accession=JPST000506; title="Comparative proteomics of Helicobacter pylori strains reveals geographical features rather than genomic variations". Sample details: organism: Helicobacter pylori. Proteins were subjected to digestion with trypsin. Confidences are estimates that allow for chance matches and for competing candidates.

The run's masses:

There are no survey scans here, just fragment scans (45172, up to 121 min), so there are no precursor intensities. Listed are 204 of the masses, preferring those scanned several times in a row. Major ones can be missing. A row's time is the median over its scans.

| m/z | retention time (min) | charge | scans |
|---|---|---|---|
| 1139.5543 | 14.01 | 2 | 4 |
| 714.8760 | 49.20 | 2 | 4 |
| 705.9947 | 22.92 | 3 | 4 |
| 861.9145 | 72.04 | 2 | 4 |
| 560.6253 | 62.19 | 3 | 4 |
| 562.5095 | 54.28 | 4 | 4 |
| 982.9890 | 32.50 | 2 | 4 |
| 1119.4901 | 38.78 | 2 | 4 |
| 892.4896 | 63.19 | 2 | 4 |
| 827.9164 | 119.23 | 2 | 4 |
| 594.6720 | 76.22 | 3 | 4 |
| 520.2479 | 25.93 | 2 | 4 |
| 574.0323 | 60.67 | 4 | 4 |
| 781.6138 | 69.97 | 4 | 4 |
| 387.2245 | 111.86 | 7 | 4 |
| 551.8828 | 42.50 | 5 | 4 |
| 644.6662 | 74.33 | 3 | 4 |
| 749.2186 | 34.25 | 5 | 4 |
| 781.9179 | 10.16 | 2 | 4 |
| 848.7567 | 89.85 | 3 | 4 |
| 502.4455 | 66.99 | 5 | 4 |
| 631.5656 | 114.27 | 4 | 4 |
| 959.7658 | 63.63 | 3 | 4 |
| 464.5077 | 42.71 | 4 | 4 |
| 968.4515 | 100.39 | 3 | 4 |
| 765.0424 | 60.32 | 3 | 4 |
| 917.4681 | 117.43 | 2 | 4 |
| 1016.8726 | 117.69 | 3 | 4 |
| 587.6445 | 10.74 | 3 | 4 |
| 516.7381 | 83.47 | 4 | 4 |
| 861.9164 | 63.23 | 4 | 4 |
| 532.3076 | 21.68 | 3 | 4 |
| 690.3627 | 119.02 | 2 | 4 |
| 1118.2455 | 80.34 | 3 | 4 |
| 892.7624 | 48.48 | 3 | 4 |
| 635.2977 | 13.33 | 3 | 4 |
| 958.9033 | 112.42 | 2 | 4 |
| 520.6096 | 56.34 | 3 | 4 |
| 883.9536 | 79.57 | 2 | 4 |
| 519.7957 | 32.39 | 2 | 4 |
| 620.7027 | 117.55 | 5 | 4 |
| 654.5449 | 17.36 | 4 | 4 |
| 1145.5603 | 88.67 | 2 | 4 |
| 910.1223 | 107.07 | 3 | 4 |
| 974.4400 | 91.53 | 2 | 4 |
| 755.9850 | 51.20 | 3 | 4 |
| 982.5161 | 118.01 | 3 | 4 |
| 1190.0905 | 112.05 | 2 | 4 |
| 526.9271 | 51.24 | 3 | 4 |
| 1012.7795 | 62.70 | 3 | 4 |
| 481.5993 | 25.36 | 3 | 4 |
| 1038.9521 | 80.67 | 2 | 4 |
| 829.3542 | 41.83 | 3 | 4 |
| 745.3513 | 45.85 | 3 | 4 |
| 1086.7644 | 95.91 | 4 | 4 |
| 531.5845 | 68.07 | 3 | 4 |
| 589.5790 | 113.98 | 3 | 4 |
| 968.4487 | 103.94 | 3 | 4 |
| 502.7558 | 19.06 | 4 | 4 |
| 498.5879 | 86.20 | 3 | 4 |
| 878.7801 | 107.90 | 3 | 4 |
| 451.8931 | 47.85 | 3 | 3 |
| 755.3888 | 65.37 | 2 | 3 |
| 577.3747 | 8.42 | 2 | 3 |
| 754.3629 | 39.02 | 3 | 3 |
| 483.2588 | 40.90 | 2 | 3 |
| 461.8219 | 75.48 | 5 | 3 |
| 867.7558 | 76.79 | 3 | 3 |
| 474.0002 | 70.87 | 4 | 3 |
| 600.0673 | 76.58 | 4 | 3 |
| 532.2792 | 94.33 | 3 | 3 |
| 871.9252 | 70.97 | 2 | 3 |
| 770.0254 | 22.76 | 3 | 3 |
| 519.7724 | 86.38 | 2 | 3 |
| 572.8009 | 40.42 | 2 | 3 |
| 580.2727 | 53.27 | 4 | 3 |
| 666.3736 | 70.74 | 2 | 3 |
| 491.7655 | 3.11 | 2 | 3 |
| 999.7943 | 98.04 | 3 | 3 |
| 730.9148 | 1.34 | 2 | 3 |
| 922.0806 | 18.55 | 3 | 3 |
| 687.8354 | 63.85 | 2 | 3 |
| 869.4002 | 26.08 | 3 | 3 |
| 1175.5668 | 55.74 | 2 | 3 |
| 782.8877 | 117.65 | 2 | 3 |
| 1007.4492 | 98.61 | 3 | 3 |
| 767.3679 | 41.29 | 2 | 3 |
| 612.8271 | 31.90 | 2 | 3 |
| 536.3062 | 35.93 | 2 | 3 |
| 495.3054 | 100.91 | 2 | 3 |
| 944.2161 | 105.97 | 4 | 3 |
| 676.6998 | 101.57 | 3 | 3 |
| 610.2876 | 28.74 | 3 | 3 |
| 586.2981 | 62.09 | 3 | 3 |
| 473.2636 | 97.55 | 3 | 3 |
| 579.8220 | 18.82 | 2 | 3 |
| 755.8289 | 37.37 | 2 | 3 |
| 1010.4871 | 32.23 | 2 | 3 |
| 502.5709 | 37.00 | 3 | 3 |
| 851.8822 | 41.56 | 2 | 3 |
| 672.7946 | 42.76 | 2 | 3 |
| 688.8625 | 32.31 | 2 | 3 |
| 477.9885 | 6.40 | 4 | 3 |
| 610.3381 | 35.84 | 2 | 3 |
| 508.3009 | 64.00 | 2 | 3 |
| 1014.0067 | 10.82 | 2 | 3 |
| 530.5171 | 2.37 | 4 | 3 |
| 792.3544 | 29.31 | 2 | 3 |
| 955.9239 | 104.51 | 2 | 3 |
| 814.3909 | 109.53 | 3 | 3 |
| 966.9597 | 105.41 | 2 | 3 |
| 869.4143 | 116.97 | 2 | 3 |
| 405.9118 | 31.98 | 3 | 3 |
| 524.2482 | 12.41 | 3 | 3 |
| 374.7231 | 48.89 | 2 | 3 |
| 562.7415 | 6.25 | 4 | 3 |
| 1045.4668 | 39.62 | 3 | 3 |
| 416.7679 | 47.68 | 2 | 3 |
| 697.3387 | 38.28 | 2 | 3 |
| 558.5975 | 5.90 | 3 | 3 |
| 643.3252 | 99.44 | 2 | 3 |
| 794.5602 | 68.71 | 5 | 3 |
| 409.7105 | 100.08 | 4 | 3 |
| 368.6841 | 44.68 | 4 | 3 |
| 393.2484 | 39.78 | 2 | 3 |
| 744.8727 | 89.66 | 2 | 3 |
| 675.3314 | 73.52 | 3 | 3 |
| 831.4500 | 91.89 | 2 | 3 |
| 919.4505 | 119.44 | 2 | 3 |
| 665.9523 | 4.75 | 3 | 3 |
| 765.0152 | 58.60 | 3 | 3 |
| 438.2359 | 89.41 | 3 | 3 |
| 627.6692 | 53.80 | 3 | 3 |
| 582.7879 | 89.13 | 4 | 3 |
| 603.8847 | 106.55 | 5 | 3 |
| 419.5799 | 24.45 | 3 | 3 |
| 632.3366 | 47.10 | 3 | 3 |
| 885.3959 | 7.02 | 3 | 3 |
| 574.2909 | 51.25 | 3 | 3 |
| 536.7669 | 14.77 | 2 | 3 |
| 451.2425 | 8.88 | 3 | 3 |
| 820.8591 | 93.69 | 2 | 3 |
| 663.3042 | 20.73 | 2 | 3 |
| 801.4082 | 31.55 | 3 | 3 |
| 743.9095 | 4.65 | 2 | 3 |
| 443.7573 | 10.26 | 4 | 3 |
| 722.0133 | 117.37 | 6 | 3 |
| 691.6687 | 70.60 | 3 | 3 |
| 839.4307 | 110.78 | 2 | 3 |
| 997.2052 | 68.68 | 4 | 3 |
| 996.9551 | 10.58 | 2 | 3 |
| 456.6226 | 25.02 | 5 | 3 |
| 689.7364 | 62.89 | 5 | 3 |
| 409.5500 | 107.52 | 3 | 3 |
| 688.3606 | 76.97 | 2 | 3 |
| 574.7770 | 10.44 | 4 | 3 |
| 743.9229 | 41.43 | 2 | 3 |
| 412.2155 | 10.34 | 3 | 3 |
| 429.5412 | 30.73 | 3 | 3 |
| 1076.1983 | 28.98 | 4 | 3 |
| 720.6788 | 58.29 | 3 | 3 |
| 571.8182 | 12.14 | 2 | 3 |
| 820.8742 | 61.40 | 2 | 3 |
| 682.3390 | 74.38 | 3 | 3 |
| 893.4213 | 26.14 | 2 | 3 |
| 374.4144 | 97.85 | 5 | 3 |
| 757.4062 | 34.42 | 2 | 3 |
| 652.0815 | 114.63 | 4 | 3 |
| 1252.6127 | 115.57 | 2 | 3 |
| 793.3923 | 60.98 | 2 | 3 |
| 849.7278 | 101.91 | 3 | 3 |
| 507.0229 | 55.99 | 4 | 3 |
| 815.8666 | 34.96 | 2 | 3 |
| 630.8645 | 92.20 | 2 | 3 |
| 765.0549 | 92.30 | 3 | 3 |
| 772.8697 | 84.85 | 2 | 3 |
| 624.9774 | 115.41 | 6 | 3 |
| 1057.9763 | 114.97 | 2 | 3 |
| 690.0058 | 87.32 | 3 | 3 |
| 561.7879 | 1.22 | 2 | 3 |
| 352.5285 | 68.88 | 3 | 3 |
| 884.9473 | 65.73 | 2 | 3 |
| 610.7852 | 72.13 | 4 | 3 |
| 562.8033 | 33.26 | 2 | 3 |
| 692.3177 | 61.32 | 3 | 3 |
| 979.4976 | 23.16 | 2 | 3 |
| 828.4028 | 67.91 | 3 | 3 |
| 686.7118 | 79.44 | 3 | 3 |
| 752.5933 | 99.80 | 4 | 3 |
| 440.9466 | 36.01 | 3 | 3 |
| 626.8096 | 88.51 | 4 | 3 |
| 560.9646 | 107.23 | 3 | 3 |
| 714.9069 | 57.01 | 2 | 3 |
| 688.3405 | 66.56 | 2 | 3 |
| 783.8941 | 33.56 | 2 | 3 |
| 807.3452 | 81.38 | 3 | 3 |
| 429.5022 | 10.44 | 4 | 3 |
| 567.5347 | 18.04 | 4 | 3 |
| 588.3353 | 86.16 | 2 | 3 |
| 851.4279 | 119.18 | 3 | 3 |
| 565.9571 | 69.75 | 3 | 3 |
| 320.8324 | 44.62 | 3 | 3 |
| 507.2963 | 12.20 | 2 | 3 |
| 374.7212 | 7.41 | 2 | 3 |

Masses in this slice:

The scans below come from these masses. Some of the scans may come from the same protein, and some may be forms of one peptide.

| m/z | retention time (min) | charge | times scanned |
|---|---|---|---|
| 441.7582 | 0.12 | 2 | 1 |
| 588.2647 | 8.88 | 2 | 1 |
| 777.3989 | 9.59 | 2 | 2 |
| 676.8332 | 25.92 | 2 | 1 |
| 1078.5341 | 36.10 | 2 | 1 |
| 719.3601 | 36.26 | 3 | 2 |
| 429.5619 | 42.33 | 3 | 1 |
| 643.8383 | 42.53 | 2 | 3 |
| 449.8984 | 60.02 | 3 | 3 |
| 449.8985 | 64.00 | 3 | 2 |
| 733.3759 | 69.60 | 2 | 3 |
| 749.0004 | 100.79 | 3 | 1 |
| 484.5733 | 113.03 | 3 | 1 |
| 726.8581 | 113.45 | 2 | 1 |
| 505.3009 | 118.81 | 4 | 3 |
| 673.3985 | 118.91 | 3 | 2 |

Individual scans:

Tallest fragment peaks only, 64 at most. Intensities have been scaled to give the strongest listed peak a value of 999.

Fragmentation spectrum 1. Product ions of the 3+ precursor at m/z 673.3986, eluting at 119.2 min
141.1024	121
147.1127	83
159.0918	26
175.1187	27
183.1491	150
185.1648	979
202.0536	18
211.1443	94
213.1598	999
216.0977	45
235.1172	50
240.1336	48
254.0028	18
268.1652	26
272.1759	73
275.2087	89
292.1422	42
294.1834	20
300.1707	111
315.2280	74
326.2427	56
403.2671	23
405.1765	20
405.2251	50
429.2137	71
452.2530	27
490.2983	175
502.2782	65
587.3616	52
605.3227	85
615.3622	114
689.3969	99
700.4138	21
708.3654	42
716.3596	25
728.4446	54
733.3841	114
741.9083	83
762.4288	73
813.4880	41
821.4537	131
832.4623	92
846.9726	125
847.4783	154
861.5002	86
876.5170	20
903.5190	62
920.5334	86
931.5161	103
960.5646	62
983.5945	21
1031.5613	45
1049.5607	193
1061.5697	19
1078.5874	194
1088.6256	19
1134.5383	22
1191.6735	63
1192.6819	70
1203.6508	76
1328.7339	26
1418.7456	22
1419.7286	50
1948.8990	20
Sequence: IVLPLGPHLFVVQDSQKK
Conf.: 99%
Fragment ions:
ion	m/z
b2	213.1598
a2	185.1648
y9	1078.5874
y4	490.2983
y15++ iso1	847.4783
int. LP-CO	183.1491
y15++	846.9726
int. PLGPHL	615.3622
y6	733.3841
y8	931.5161
int. LP	211.1443
y7	832.4623
y2	275.2087
y5	605.3227
y13++	741.9083
y1	147.1127
y10 iso1	1192.6819
int. PLGPH	502.2782
y10	1191.6735
y16++	903.5190
b3	326.2427
int. LGPH	405.2251
int. PH	235.1172
int. SQ	216.0977
int. GPH	292.1422
int. PLG	268.1652
y11	1328.7339
y6-NH3	716.3596
y3	403.2671
y9-NH3	1061.5697

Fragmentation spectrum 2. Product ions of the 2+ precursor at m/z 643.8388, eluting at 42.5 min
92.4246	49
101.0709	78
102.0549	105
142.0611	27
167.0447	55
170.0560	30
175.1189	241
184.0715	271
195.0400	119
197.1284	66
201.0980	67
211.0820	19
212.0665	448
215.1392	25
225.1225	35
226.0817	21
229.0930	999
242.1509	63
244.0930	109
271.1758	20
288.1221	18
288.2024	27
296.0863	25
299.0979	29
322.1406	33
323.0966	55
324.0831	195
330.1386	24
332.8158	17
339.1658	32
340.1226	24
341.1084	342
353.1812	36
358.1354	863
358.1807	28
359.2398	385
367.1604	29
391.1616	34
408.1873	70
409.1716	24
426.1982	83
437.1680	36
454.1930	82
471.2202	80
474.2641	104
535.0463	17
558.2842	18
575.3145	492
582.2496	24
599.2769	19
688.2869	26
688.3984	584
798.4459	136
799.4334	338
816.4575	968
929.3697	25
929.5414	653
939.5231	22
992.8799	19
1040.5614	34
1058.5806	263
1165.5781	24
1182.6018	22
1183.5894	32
Sequence: NNEIQITDALR
Conf.: 99%
Fragment ions:
ion	m/z
b2	229.0930
y7	816.4575
b3	358.1354
y8	929.5414
y6	688.3984
y5	575.3145
b2-NH3	212.0665
y3	359.2398
b3-NH3	341.1084
y7-NH3	799.4334
y9	1058.5806
y1	175.1189
y7-H2O	798.4459
int. NE	244.0930
imm(E)	102.0549
y4	474.2641
b4-NH3	454.1930
b4	471.2202
imm(Q)	101.0709
a2	201.0980
int. IT-H2O	197.1284
int. IQ	242.1509
y2	288.2024
int. IT	215.1392
b5-NH3	582.2496
b3-H2O	340.1226
a3	330.1386
int. NE-H2O	226.0817
y2-NH3	271.1758
b2-H2O	211.0820
b5	599.2769
y5-NH3	558.2842

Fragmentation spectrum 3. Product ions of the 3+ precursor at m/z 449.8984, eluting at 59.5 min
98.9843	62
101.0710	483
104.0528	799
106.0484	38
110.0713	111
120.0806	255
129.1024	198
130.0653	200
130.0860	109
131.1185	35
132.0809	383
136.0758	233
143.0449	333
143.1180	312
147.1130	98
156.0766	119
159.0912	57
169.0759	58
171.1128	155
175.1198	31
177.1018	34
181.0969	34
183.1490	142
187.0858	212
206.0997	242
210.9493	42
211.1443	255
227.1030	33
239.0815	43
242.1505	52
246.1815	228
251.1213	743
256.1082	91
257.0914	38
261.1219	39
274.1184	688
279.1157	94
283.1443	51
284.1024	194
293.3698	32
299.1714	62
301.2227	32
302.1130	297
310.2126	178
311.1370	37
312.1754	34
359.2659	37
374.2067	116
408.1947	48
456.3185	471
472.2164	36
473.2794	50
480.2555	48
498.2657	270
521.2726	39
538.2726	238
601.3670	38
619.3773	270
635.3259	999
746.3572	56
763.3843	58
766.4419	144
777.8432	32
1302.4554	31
Sequence: DWLGIQPPERH
Conf.: 99%
Fragment ions:
ion	m/z
y5	635.3259
a2	274.1184
imm(Q)	101.0710
b2	302.1130
y4	538.2726
b2-H2O	284.1024
y1	156.0766
imm(H)	110.0713
int. GIQ	299.1714
y6	763.3843
imm(W)	159.0912
y6-NH3	746.3572
int. PPER	480.2555
b4	472.2164
y2	312.1754

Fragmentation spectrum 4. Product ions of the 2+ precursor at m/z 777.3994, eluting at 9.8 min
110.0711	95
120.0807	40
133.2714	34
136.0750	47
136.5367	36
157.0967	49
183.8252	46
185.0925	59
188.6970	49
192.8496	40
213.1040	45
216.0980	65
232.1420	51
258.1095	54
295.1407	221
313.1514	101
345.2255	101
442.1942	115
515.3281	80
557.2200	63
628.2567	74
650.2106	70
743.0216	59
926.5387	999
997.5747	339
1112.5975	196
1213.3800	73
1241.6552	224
Sequence: PSQEDAPSNLAVIGR
Conf.: 99%
Fragment ions:
ion	m/z
y9	926.5387
y10	997.5747
y12	1241.6552
b3-H2O	295.1407
y11	1112.5975
b4	442.1942
y3	345.2255
b3	313.1514
y5	515.3281
b6	628.2567
int. SQ	216.0980
b5	557.2200
b2	185.0925
int. QE	258.1095
y2	232.1420
a2	157.0967

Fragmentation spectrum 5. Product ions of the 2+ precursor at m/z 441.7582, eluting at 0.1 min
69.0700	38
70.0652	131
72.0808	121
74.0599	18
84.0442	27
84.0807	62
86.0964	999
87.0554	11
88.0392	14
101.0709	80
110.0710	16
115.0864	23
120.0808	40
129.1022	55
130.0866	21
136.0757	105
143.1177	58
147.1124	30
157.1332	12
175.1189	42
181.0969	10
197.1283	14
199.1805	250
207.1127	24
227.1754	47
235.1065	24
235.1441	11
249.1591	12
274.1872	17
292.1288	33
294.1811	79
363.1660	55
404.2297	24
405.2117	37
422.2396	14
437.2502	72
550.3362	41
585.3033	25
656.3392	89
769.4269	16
Sequence: IIAYQFK
Conf.: 99%
Fragment ions:
ion	m/z
imm(L/I)	86.0964
a2	199.1805
imm(Y)	136.0757
y5	656.3392
imm(Q)	101.0709
y2	294.1811
imm(K-NH3)	84.0807
int. AYQ	363.1660
y1-H2O	129.1022
b2	227.1754
imm(F)	120.0808
y3-NH3	405.2117
int. YQ	292.1288
y1	147.1124
imm(Q-NH3)	84.0442
y4	585.3033
int. AY	235.1065
y3-H2O	404.2297
int. AY-CO	207.1127
y1-NH3	130.0866
y6	769.4269
y3	422.2396

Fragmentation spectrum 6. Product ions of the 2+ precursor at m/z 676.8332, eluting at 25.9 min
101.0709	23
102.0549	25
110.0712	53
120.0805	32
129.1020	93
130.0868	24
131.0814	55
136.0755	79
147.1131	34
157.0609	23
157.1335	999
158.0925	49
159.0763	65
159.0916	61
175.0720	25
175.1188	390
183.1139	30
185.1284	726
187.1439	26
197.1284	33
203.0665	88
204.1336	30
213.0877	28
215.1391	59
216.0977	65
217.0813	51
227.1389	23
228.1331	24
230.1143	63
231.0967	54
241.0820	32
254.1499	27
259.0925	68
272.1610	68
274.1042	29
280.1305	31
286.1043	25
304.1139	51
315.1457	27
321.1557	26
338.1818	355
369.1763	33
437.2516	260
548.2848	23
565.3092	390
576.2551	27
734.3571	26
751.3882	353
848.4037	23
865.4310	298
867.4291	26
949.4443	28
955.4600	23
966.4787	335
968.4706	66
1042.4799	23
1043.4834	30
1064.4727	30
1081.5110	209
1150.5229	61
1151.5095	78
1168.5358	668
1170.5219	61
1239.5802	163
Sequence: LASDTNWQVYR
Conf.: 99%
Fragment ions:
ion	m/z
a2	157.1335
b2	185.1284
y9	1168.5358
y1	175.1188
y4	565.3092
y2	338.1818
y5	751.3882
y7	966.4787
y6	865.4310
y3	437.2516
y8	1081.5110
y10	1239.5802
int. SD	203.0665
imm(Y)	136.0755
y9-NH3	1151.5095
b3	272.1610
int. AS	159.0763
int. TN	216.0977
imm(W)	159.0916
y9-H2O	1150.5229
int. AS-CO	131.0814
int. DT	217.0813
int. SDT	304.1139
y1-NH3	158.0925
b4-H2O	369.1763
y8-NH3	1064.4727
int. ASD	274.1042
y7-NH3	949.4443
b3-H2O	254.1499
y9-NH3++	576.2551
int. WQ	315.1457
y2-NH3	321.1557
y5-NH3	734.3571
int. SDT-H2O	286.1043
int. SD-CO	175.0720
int. QV	228.1331
y4-NH3	548.2848
y6-NH3	848.4037
imm(Q)	101.0709

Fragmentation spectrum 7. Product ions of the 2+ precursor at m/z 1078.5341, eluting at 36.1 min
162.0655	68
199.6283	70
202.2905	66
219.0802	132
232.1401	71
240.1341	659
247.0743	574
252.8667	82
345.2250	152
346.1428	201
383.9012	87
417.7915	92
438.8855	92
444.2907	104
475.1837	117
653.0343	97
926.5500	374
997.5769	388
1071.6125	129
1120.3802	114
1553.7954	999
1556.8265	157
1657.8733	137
Against scan 4, this peptide measures about 602.27 Da heavier. Recurring here: that scan's y2, y3, y9 and y10.
Sequence: DMVEKPSQEDAPSNLAVIGR
Conf.: 90%
Fragment ions:
ion	m/z
y15	1553.7954
b2	247.0743
y10	997.5769
y9	926.5500
b3	346.1428
y3	345.2250
a2	219.0802
b4	475.1837
y4	444.2907
y2	232.1401

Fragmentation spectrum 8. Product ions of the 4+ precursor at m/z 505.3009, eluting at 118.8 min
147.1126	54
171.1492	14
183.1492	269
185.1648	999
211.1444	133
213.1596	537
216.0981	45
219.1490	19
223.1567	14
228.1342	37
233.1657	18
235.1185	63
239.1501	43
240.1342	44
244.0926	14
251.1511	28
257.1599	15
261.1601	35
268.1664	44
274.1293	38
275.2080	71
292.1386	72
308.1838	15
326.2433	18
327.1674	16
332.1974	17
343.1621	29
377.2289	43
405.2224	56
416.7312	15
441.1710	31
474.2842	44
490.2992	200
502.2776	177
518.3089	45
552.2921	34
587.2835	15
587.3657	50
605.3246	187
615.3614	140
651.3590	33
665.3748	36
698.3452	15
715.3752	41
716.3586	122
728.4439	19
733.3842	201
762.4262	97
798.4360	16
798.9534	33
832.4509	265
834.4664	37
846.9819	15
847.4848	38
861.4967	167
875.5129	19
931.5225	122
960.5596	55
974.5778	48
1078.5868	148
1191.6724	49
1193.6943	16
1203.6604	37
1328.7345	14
Same neutral mass as scan 1, at another charge and at about the same time. The peaks in common include scan 1's y5, y6, y7, y8, y9, y10, y11 and y15++.
Sequence: IVLPLGPHLFVVQDSQKK
Conf.: 99%
Fragment ions:
ion	m/z
a2	185.1648
b2	213.1596
int. LP-CO	183.1492
y7	832.4509
y6	733.3842
y4	490.2992
y5	605.3246
int. PLGPH	502.2776
y9	1078.5868
int. PLGPHL	615.3614
int. LP	211.1444
y8	931.5225
y6-NH3	716.3586
int. GPH	292.1386
y2	275.2080
int. PH	235.1185
int. LGPH	405.2224
y1	147.1126
y10	1191.6724
int. SQ	216.0981
int. PLG	268.1664
y6-H2O	715.3752
int. VQ	228.1342
int. LF	261.1601
int. VQD	343.1621
int. HL	251.1511
b3	326.2433
int. LF-CO	233.1657
y15++	846.9819
int. QK	257.1599
y7++	416.7312
int. QD	244.0926
int. HL-CO	223.1567
y11	1328.7345

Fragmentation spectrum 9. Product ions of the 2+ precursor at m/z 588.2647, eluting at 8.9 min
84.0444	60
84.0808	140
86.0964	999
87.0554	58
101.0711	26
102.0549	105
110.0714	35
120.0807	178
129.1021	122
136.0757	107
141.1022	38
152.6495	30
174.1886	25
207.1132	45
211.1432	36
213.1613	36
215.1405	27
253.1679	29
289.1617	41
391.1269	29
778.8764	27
Sequence: unassigned

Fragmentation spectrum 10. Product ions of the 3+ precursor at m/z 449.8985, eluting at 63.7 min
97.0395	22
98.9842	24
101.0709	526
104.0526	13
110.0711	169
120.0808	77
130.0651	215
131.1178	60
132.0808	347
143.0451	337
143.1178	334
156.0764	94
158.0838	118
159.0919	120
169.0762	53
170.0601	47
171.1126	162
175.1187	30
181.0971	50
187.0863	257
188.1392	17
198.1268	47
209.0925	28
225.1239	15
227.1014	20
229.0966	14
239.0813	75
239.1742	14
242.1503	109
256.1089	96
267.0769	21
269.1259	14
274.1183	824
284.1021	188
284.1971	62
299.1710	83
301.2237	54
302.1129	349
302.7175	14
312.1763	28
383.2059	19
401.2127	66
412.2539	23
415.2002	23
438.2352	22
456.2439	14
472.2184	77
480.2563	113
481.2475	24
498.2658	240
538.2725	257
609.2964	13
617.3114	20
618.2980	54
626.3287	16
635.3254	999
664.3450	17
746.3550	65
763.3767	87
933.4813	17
The same precursor as scan 3, but 4 min later. Recurring here: that scan's b2, b4, y1, y2, y4, y5 and y6.
Sequence: DWLGIQPPERH
Conf.: 99%
Fragment ions:
ion	m/z
y5	635.3254
a2	274.1183
imm(Q)	101.0709
b2	302.1129
int. LG-CO	143.1178
y4	538.2725
b2-H2O	284.1021
imm(H)	110.0711
int. LG	171.1126
imm(W)	159.0919
int. PPER	480.2563
int. IQ	242.1503
y1	156.0764
y6	763.3767
int. GIQ	299.1710
b4	472.2184
y6-NH3	746.3550
int. LGI	284.1971
y5-NH3	618.2980
y2	312.1763
int. PE-H2O	209.0925
b3	415.2002
int. LGIQ	412.2539
int. PE	227.1014
y5-H2O	617.3114
int. PER	383.2059
y8	933.4813

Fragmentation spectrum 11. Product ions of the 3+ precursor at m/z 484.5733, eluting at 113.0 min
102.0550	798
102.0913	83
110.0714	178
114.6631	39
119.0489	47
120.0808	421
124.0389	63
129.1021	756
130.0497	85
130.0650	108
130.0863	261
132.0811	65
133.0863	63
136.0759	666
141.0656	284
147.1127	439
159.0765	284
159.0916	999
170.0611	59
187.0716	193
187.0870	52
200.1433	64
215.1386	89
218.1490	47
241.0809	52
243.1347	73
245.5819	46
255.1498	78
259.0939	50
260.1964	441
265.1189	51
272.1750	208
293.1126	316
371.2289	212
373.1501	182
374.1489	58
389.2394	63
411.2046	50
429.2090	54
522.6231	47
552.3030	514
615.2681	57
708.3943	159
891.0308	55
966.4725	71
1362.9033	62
Sequence: GEWLEEGVYEIK
Conf.: 99%
Fragment ions:
ion	m/z
imm(W)	159.0916
imm(E)	102.0550
y1-H2O	129.1021
imm(Y)	136.0759
y4	552.3030
y2	260.1964
y1	147.1127
int. YE	293.1126
a2	159.0765
y1-NH3	130.0863
y3-H2O	371.2289
b2	187.0716
b3	373.1501
y6	708.3943
int. LE-CO	215.1386
int. LE	243.1347
y8	966.4725
y3	389.2394
int. EE-H2O	241.0809
int. YE-CO	265.1189
int. EE	259.0939

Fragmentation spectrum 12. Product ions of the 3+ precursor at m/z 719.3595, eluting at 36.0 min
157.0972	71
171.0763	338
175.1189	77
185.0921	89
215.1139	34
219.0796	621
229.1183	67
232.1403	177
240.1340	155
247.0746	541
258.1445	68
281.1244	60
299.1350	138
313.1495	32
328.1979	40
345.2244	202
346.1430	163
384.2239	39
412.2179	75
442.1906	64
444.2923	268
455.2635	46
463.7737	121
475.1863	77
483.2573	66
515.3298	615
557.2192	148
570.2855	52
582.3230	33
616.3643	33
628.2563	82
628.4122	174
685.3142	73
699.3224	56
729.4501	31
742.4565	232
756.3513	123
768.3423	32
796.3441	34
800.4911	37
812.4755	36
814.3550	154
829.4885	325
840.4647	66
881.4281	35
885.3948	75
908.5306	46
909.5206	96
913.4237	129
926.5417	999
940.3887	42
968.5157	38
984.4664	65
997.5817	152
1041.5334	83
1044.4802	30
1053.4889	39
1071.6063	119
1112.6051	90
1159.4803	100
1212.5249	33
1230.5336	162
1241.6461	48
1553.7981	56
The same neutral mass as scan 7, in a different charge state and at about the same time. Shared peaks include scan 7's b3, b4, y2, y3, y4, y9, y10 and y15.
Sequence: DMVEKPSQEDAPSNLAVIGR
Conf.: 99%
Fragment ions:
ion	m/z
y9	926.5417
a2	219.0796
y5	515.3298
b2	247.0746
y8	829.4885
y4	444.2923
y7	742.4565
y3	345.2244
y2	232.1403
y6	628.4122
b3	346.1430
b11	1230.5336
int. EK-H2O	240.1340
y10	997.5817
int. PSQED	557.2192
int. PSN	299.1350
y9++	463.7737
y9-NH3	909.5206
y11	1112.6051
int. PS	185.0921
int. PSQEDA	628.2563
y1	175.1189
b4	475.1863
int. PSNL	412.2179
int. PS-CO	157.0972
int. EK	258.1445
int. VE	229.1183
int. PSNLA	483.2573
int. PSQE	442.1906
int. PSN-H2O	281.1244
y15	1553.7981
y12	1241.6461
y9-H2O	908.5306
y9-NH3++	455.2635
y3-NH3	328.1979
y2-NH3	215.1139
int. PSNLAV	582.3230
b11-H2O	1212.5249
int. PSQ	313.1495

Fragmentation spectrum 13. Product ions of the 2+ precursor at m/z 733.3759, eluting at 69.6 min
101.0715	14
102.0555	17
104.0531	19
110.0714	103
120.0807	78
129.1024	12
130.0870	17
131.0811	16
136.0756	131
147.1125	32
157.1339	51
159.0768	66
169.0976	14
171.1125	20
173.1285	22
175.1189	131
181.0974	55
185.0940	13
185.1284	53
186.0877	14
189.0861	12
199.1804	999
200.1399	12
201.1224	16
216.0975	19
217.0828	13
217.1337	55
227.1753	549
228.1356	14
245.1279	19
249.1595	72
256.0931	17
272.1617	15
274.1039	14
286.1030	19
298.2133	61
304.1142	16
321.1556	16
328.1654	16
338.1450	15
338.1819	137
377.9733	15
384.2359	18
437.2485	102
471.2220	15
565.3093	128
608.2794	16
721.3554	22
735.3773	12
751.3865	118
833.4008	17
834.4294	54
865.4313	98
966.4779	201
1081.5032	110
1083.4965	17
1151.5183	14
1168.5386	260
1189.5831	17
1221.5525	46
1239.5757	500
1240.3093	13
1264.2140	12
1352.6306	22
Against scan 6, this peptide measures about 113.09 Da heavier. Shared peaks include that scan's y3, y4, y5, y6, y7, y8, y9 and y10. Shifted by that mass: that scan's b2 to 298.2133 (b3 here).
Sequence: LLASDTNWQVYR
Conf.: 99%
Fragment ions:
ion	m/z
a2	199.1804
b2	227.1753
y10	1239.5757
y9	1168.5386
y7	966.4779
y2	338.1819
imm(Y)	136.0756
y1	175.1189
y4	565.3093
y5	751.3865
y8	1081.5032
y3	437.2485
y6	865.4313
int. AS	159.0768
b3	298.2133
int. LA	185.1284
int. LA-CO	157.1339
int. TN	216.0975
int. SDT-H2O	286.1030
int. ASD-H2O	256.0931
int. AS-CO	131.0811
int. SDT	304.1142
y2-NH3	321.1556
int. LAS	272.1617
imm(Q)	101.0715
int. QV	228.1356
y9-NH3	1151.5183
int. ASD	274.1039
int. DT	217.0828
int. QV-CO	200.1399
int. DT-CO	189.0861

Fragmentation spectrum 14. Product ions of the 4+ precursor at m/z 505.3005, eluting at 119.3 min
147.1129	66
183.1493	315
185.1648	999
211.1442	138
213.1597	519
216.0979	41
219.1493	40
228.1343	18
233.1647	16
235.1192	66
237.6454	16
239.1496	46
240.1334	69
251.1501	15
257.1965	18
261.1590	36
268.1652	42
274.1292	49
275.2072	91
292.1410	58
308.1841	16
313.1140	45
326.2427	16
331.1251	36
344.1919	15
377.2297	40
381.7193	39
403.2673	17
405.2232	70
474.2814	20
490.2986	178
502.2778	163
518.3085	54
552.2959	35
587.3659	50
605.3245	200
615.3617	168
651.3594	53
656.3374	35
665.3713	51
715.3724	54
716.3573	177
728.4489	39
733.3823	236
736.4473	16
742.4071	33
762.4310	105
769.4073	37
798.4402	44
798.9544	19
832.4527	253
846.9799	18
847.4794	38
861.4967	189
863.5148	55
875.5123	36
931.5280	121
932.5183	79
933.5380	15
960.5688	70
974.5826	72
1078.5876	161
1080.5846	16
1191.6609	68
Same neutral mass as scan 1, in a different charge state and at about the same time. The peaks in common include that scan's y4, y5, y6, y7, y8, y9, y10 and y15++.
Sequence: IVLPLGPHLFVVQDSQKK
Conf.: 99%
Fragment ions:
ion	m/z
a2	185.1648
b2	213.1597
int. LP-CO	183.1493
y7	832.4527
y6	733.3823
y5	605.3245
y4	490.2986
y6-NH3	716.3573
int. PLGPHL	615.3617
int. PLGPH	502.2778
y9	1078.5876
int. LP	211.1442
y8	931.5280
y2	275.2072
int. LGPH	405.2232
y10	1191.6609
int. PH	235.1192
y1	147.1129
int. GPH	292.1410
y6-H2O	715.3724
int. QDS-H2O	313.1140
y14++	798.4402
int. PLG	268.1652
int. SQ	216.0979
int. LF	261.1590
int. QDS	331.1251
y2-H2O	257.1965
y15++	846.9799
int. VQ	228.1343
y3	403.2673
int. LF-CO	233.1647
b3	326.2427
int. HL	251.1501
int. SQK	344.1919

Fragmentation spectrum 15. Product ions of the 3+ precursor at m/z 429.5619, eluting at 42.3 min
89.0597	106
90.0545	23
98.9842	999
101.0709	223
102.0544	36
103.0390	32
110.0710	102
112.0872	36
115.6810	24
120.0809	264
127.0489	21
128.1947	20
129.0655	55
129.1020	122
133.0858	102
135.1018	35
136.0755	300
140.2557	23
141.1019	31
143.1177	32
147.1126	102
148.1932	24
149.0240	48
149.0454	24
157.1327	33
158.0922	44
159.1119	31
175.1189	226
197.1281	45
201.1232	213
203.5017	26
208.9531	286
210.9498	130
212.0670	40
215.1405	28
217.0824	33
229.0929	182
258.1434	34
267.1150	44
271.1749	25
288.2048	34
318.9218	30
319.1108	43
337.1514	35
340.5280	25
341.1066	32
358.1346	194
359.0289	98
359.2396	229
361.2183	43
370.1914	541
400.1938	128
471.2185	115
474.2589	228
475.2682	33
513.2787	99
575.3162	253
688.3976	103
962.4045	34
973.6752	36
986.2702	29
Same neutral mass as scan 2, at another charge and at about the same time. Recurring here: that scan's b2, b3, b4, y1, y2, y3, y5 and y6.
Sequence: NNEIQITDALR
Conf.: 99%
Fragment ions:
ion	m/z
y5	575.3162
y3	359.2396
y1	175.1189
imm(Q)	101.0709
b3	358.1346
b2	229.0929
b4	471.2185
y6	688.3976
y1-NH3	158.0922
b2-NH3	212.0670
imm(R-NH3)	112.0872
imm(E)	102.0544
y2	288.2048
b3-NH3	341.1066
y2-NH3	271.1749

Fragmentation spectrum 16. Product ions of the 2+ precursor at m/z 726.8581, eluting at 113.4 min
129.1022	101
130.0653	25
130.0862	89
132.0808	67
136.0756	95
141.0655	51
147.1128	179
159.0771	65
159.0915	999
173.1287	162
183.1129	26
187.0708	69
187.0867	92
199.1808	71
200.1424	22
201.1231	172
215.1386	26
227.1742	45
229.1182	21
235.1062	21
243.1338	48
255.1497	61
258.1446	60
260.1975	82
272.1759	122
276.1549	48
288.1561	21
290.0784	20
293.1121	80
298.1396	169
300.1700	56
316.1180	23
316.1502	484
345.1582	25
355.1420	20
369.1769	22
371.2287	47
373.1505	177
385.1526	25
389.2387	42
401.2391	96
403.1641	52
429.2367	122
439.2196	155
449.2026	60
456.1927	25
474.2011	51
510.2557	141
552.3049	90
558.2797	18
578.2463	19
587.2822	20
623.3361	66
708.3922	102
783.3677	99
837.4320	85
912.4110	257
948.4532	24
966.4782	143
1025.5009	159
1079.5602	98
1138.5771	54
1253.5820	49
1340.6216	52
Sequence: GEWLEEGVYEIK with an M+1 precursor
Conf.: 99%
Fragment ions:
ion	m/z
imm(W)	159.0915
y1	147.1128
b3	373.1505
y8	966.4782
int. WL-CO	272.1759
y6	708.3922
y1-H2O	129.1022
y9	1079.5602
imm(Y)	136.0756
y4	552.3049
y1-NH3	130.0862
y7	837.4320
y2	260.1975
int. YE	293.1121
b2	187.0708
a2	159.0771
int. EGVY	449.2026
int. WL	300.1700
int. LE	243.1338
y3-H2O	371.2287
y3	389.2387
int. LE-CO	215.1386
a3	345.1582
b3-H2O	355.1420

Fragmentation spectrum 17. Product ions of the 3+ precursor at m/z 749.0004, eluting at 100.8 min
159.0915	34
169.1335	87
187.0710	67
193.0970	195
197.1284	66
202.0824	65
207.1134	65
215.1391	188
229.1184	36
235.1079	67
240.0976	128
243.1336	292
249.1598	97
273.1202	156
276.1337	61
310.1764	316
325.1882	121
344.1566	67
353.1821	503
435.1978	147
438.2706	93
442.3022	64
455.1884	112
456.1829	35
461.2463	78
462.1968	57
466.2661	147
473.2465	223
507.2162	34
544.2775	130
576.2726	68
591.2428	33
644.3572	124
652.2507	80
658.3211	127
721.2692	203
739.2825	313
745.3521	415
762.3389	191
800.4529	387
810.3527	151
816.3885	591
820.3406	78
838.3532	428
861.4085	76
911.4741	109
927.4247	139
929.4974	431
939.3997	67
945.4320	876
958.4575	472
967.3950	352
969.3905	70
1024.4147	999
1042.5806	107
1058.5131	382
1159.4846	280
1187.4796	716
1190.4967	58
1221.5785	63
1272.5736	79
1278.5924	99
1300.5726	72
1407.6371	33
Sequence: RYDC[+57.0215]GSVEGYIEASNAYYK
Conf.: 99%
Fragment ions:
ion	m/z
b9	1024.4147
y8	945.4320
b10	1187.4796
y7	816.3885
b7	838.3532
y6	745.3521
y9	1058.5131
b8	967.3950
y2	310.1764
b6	739.2825
int. IE	243.1336
a10	1159.4846
b6-H2O	721.2692
int. IE-CO	215.1391
int. ASN	273.1202
a7	810.3527
b3	435.1978
y8-H2O	927.4247
y4	544.2775
y5	658.3211
y11	1278.5924
b5	652.2507
a11	1272.5736
b7-H2O	820.3406
b11	1300.5726
int. AY	235.1079
int. ASNA	344.1566
a8	939.3997
int. EG	187.0710
int. SN	202.0824
int. AY-CO	207.1134
y10	1221.5785
int. VE	229.1184
y12	1407.6371

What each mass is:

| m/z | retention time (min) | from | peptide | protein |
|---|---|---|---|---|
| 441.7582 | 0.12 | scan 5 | IIAYQFK | UTP--glucose-1-phosphate uridylyltransferase (A0ABD6QVX9) |
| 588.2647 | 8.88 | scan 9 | not assigned | - |
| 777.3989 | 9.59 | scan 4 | PSQEDAPSNLAVIGR | UTP--glucose-1-phosphate uridylyltransferase (A0ABD6QVX9) |
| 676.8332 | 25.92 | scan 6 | LASDTNWQVYR | Acetone carboxylase subunit gamma (A0A496JHP5) |
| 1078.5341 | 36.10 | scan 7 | DMVEKPSQEDAPSNLAVIGR | UTP--glucose-1-phosphate uridylyltransferase (A0ABD6QVX9) |
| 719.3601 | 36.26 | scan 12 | DMVEKPSQEDAPSNLAVIGR | UTP--glucose-1-phosphate uridylyltransferase (A0ABD6QVX9) |
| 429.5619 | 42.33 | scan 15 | NNEIQITDALR | UTP--glucose-1-phosphate uridylyltransferase (A0ABD6QVX9) |
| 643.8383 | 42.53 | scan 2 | NNEIQITDALR | UTP--glucose-1-phosphate uridylyltransferase (A0ABD6QVX9) |
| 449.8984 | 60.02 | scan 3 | DWLGIQPPERH | Acetone carboxylase subunit gamma (A0A496JHP5) |
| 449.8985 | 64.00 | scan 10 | DWLGIQPPERH | Acetone carboxylase subunit gamma (A0A496JHP5) |
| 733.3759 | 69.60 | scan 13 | LLASDTNWQVYR | Acetone carboxylase subunit gamma (A0A496JHP5) |
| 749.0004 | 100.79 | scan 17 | RYDC[+57.0215]GSVEGYIEASNAYYK | UTP--glucose-1-phosphate uridylyltransferase (A0ABD6QVX9) |
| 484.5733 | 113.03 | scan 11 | GEWLEEGVYEIK | UTP--glucose-1-phosphate uridylyltransferase (A0ABD6QVX9) |
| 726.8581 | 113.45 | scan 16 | GEWLEEGVYEIK with an M+1 precursor | UTP--glucose-1-phosphate uridylyltransferase (A0ABD6QVX9) |
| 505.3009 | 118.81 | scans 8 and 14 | IVLPLGPHLFVVQDSQKK | a variant or close relative of Acetone carboxylase subunit gamma (A0A496JHP5) |
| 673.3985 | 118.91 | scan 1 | IVLPLGPHLFVVQDSQKK | a variant or close relative of Acetone carboxylase subunit gamma (A0A496JHP5) |

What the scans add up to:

- Scans 1, 3, 6, 8, 10, 13 and 14: 4 peptides of Acetone carboxylase subunit gamma (DD776_03770, A0A496JHP5) or of its close relatives.
- Scans 2, 4, 5, 7, 11, 12, 15, 16 and 17: 6 peptides of UTP--glucose-1-phosphate uridylyltransferase (B0X56_05955, A0ABD6QVX9). These scans cover residues 175-206, 225-235, 243-249 and 252-270 of its 273 residues.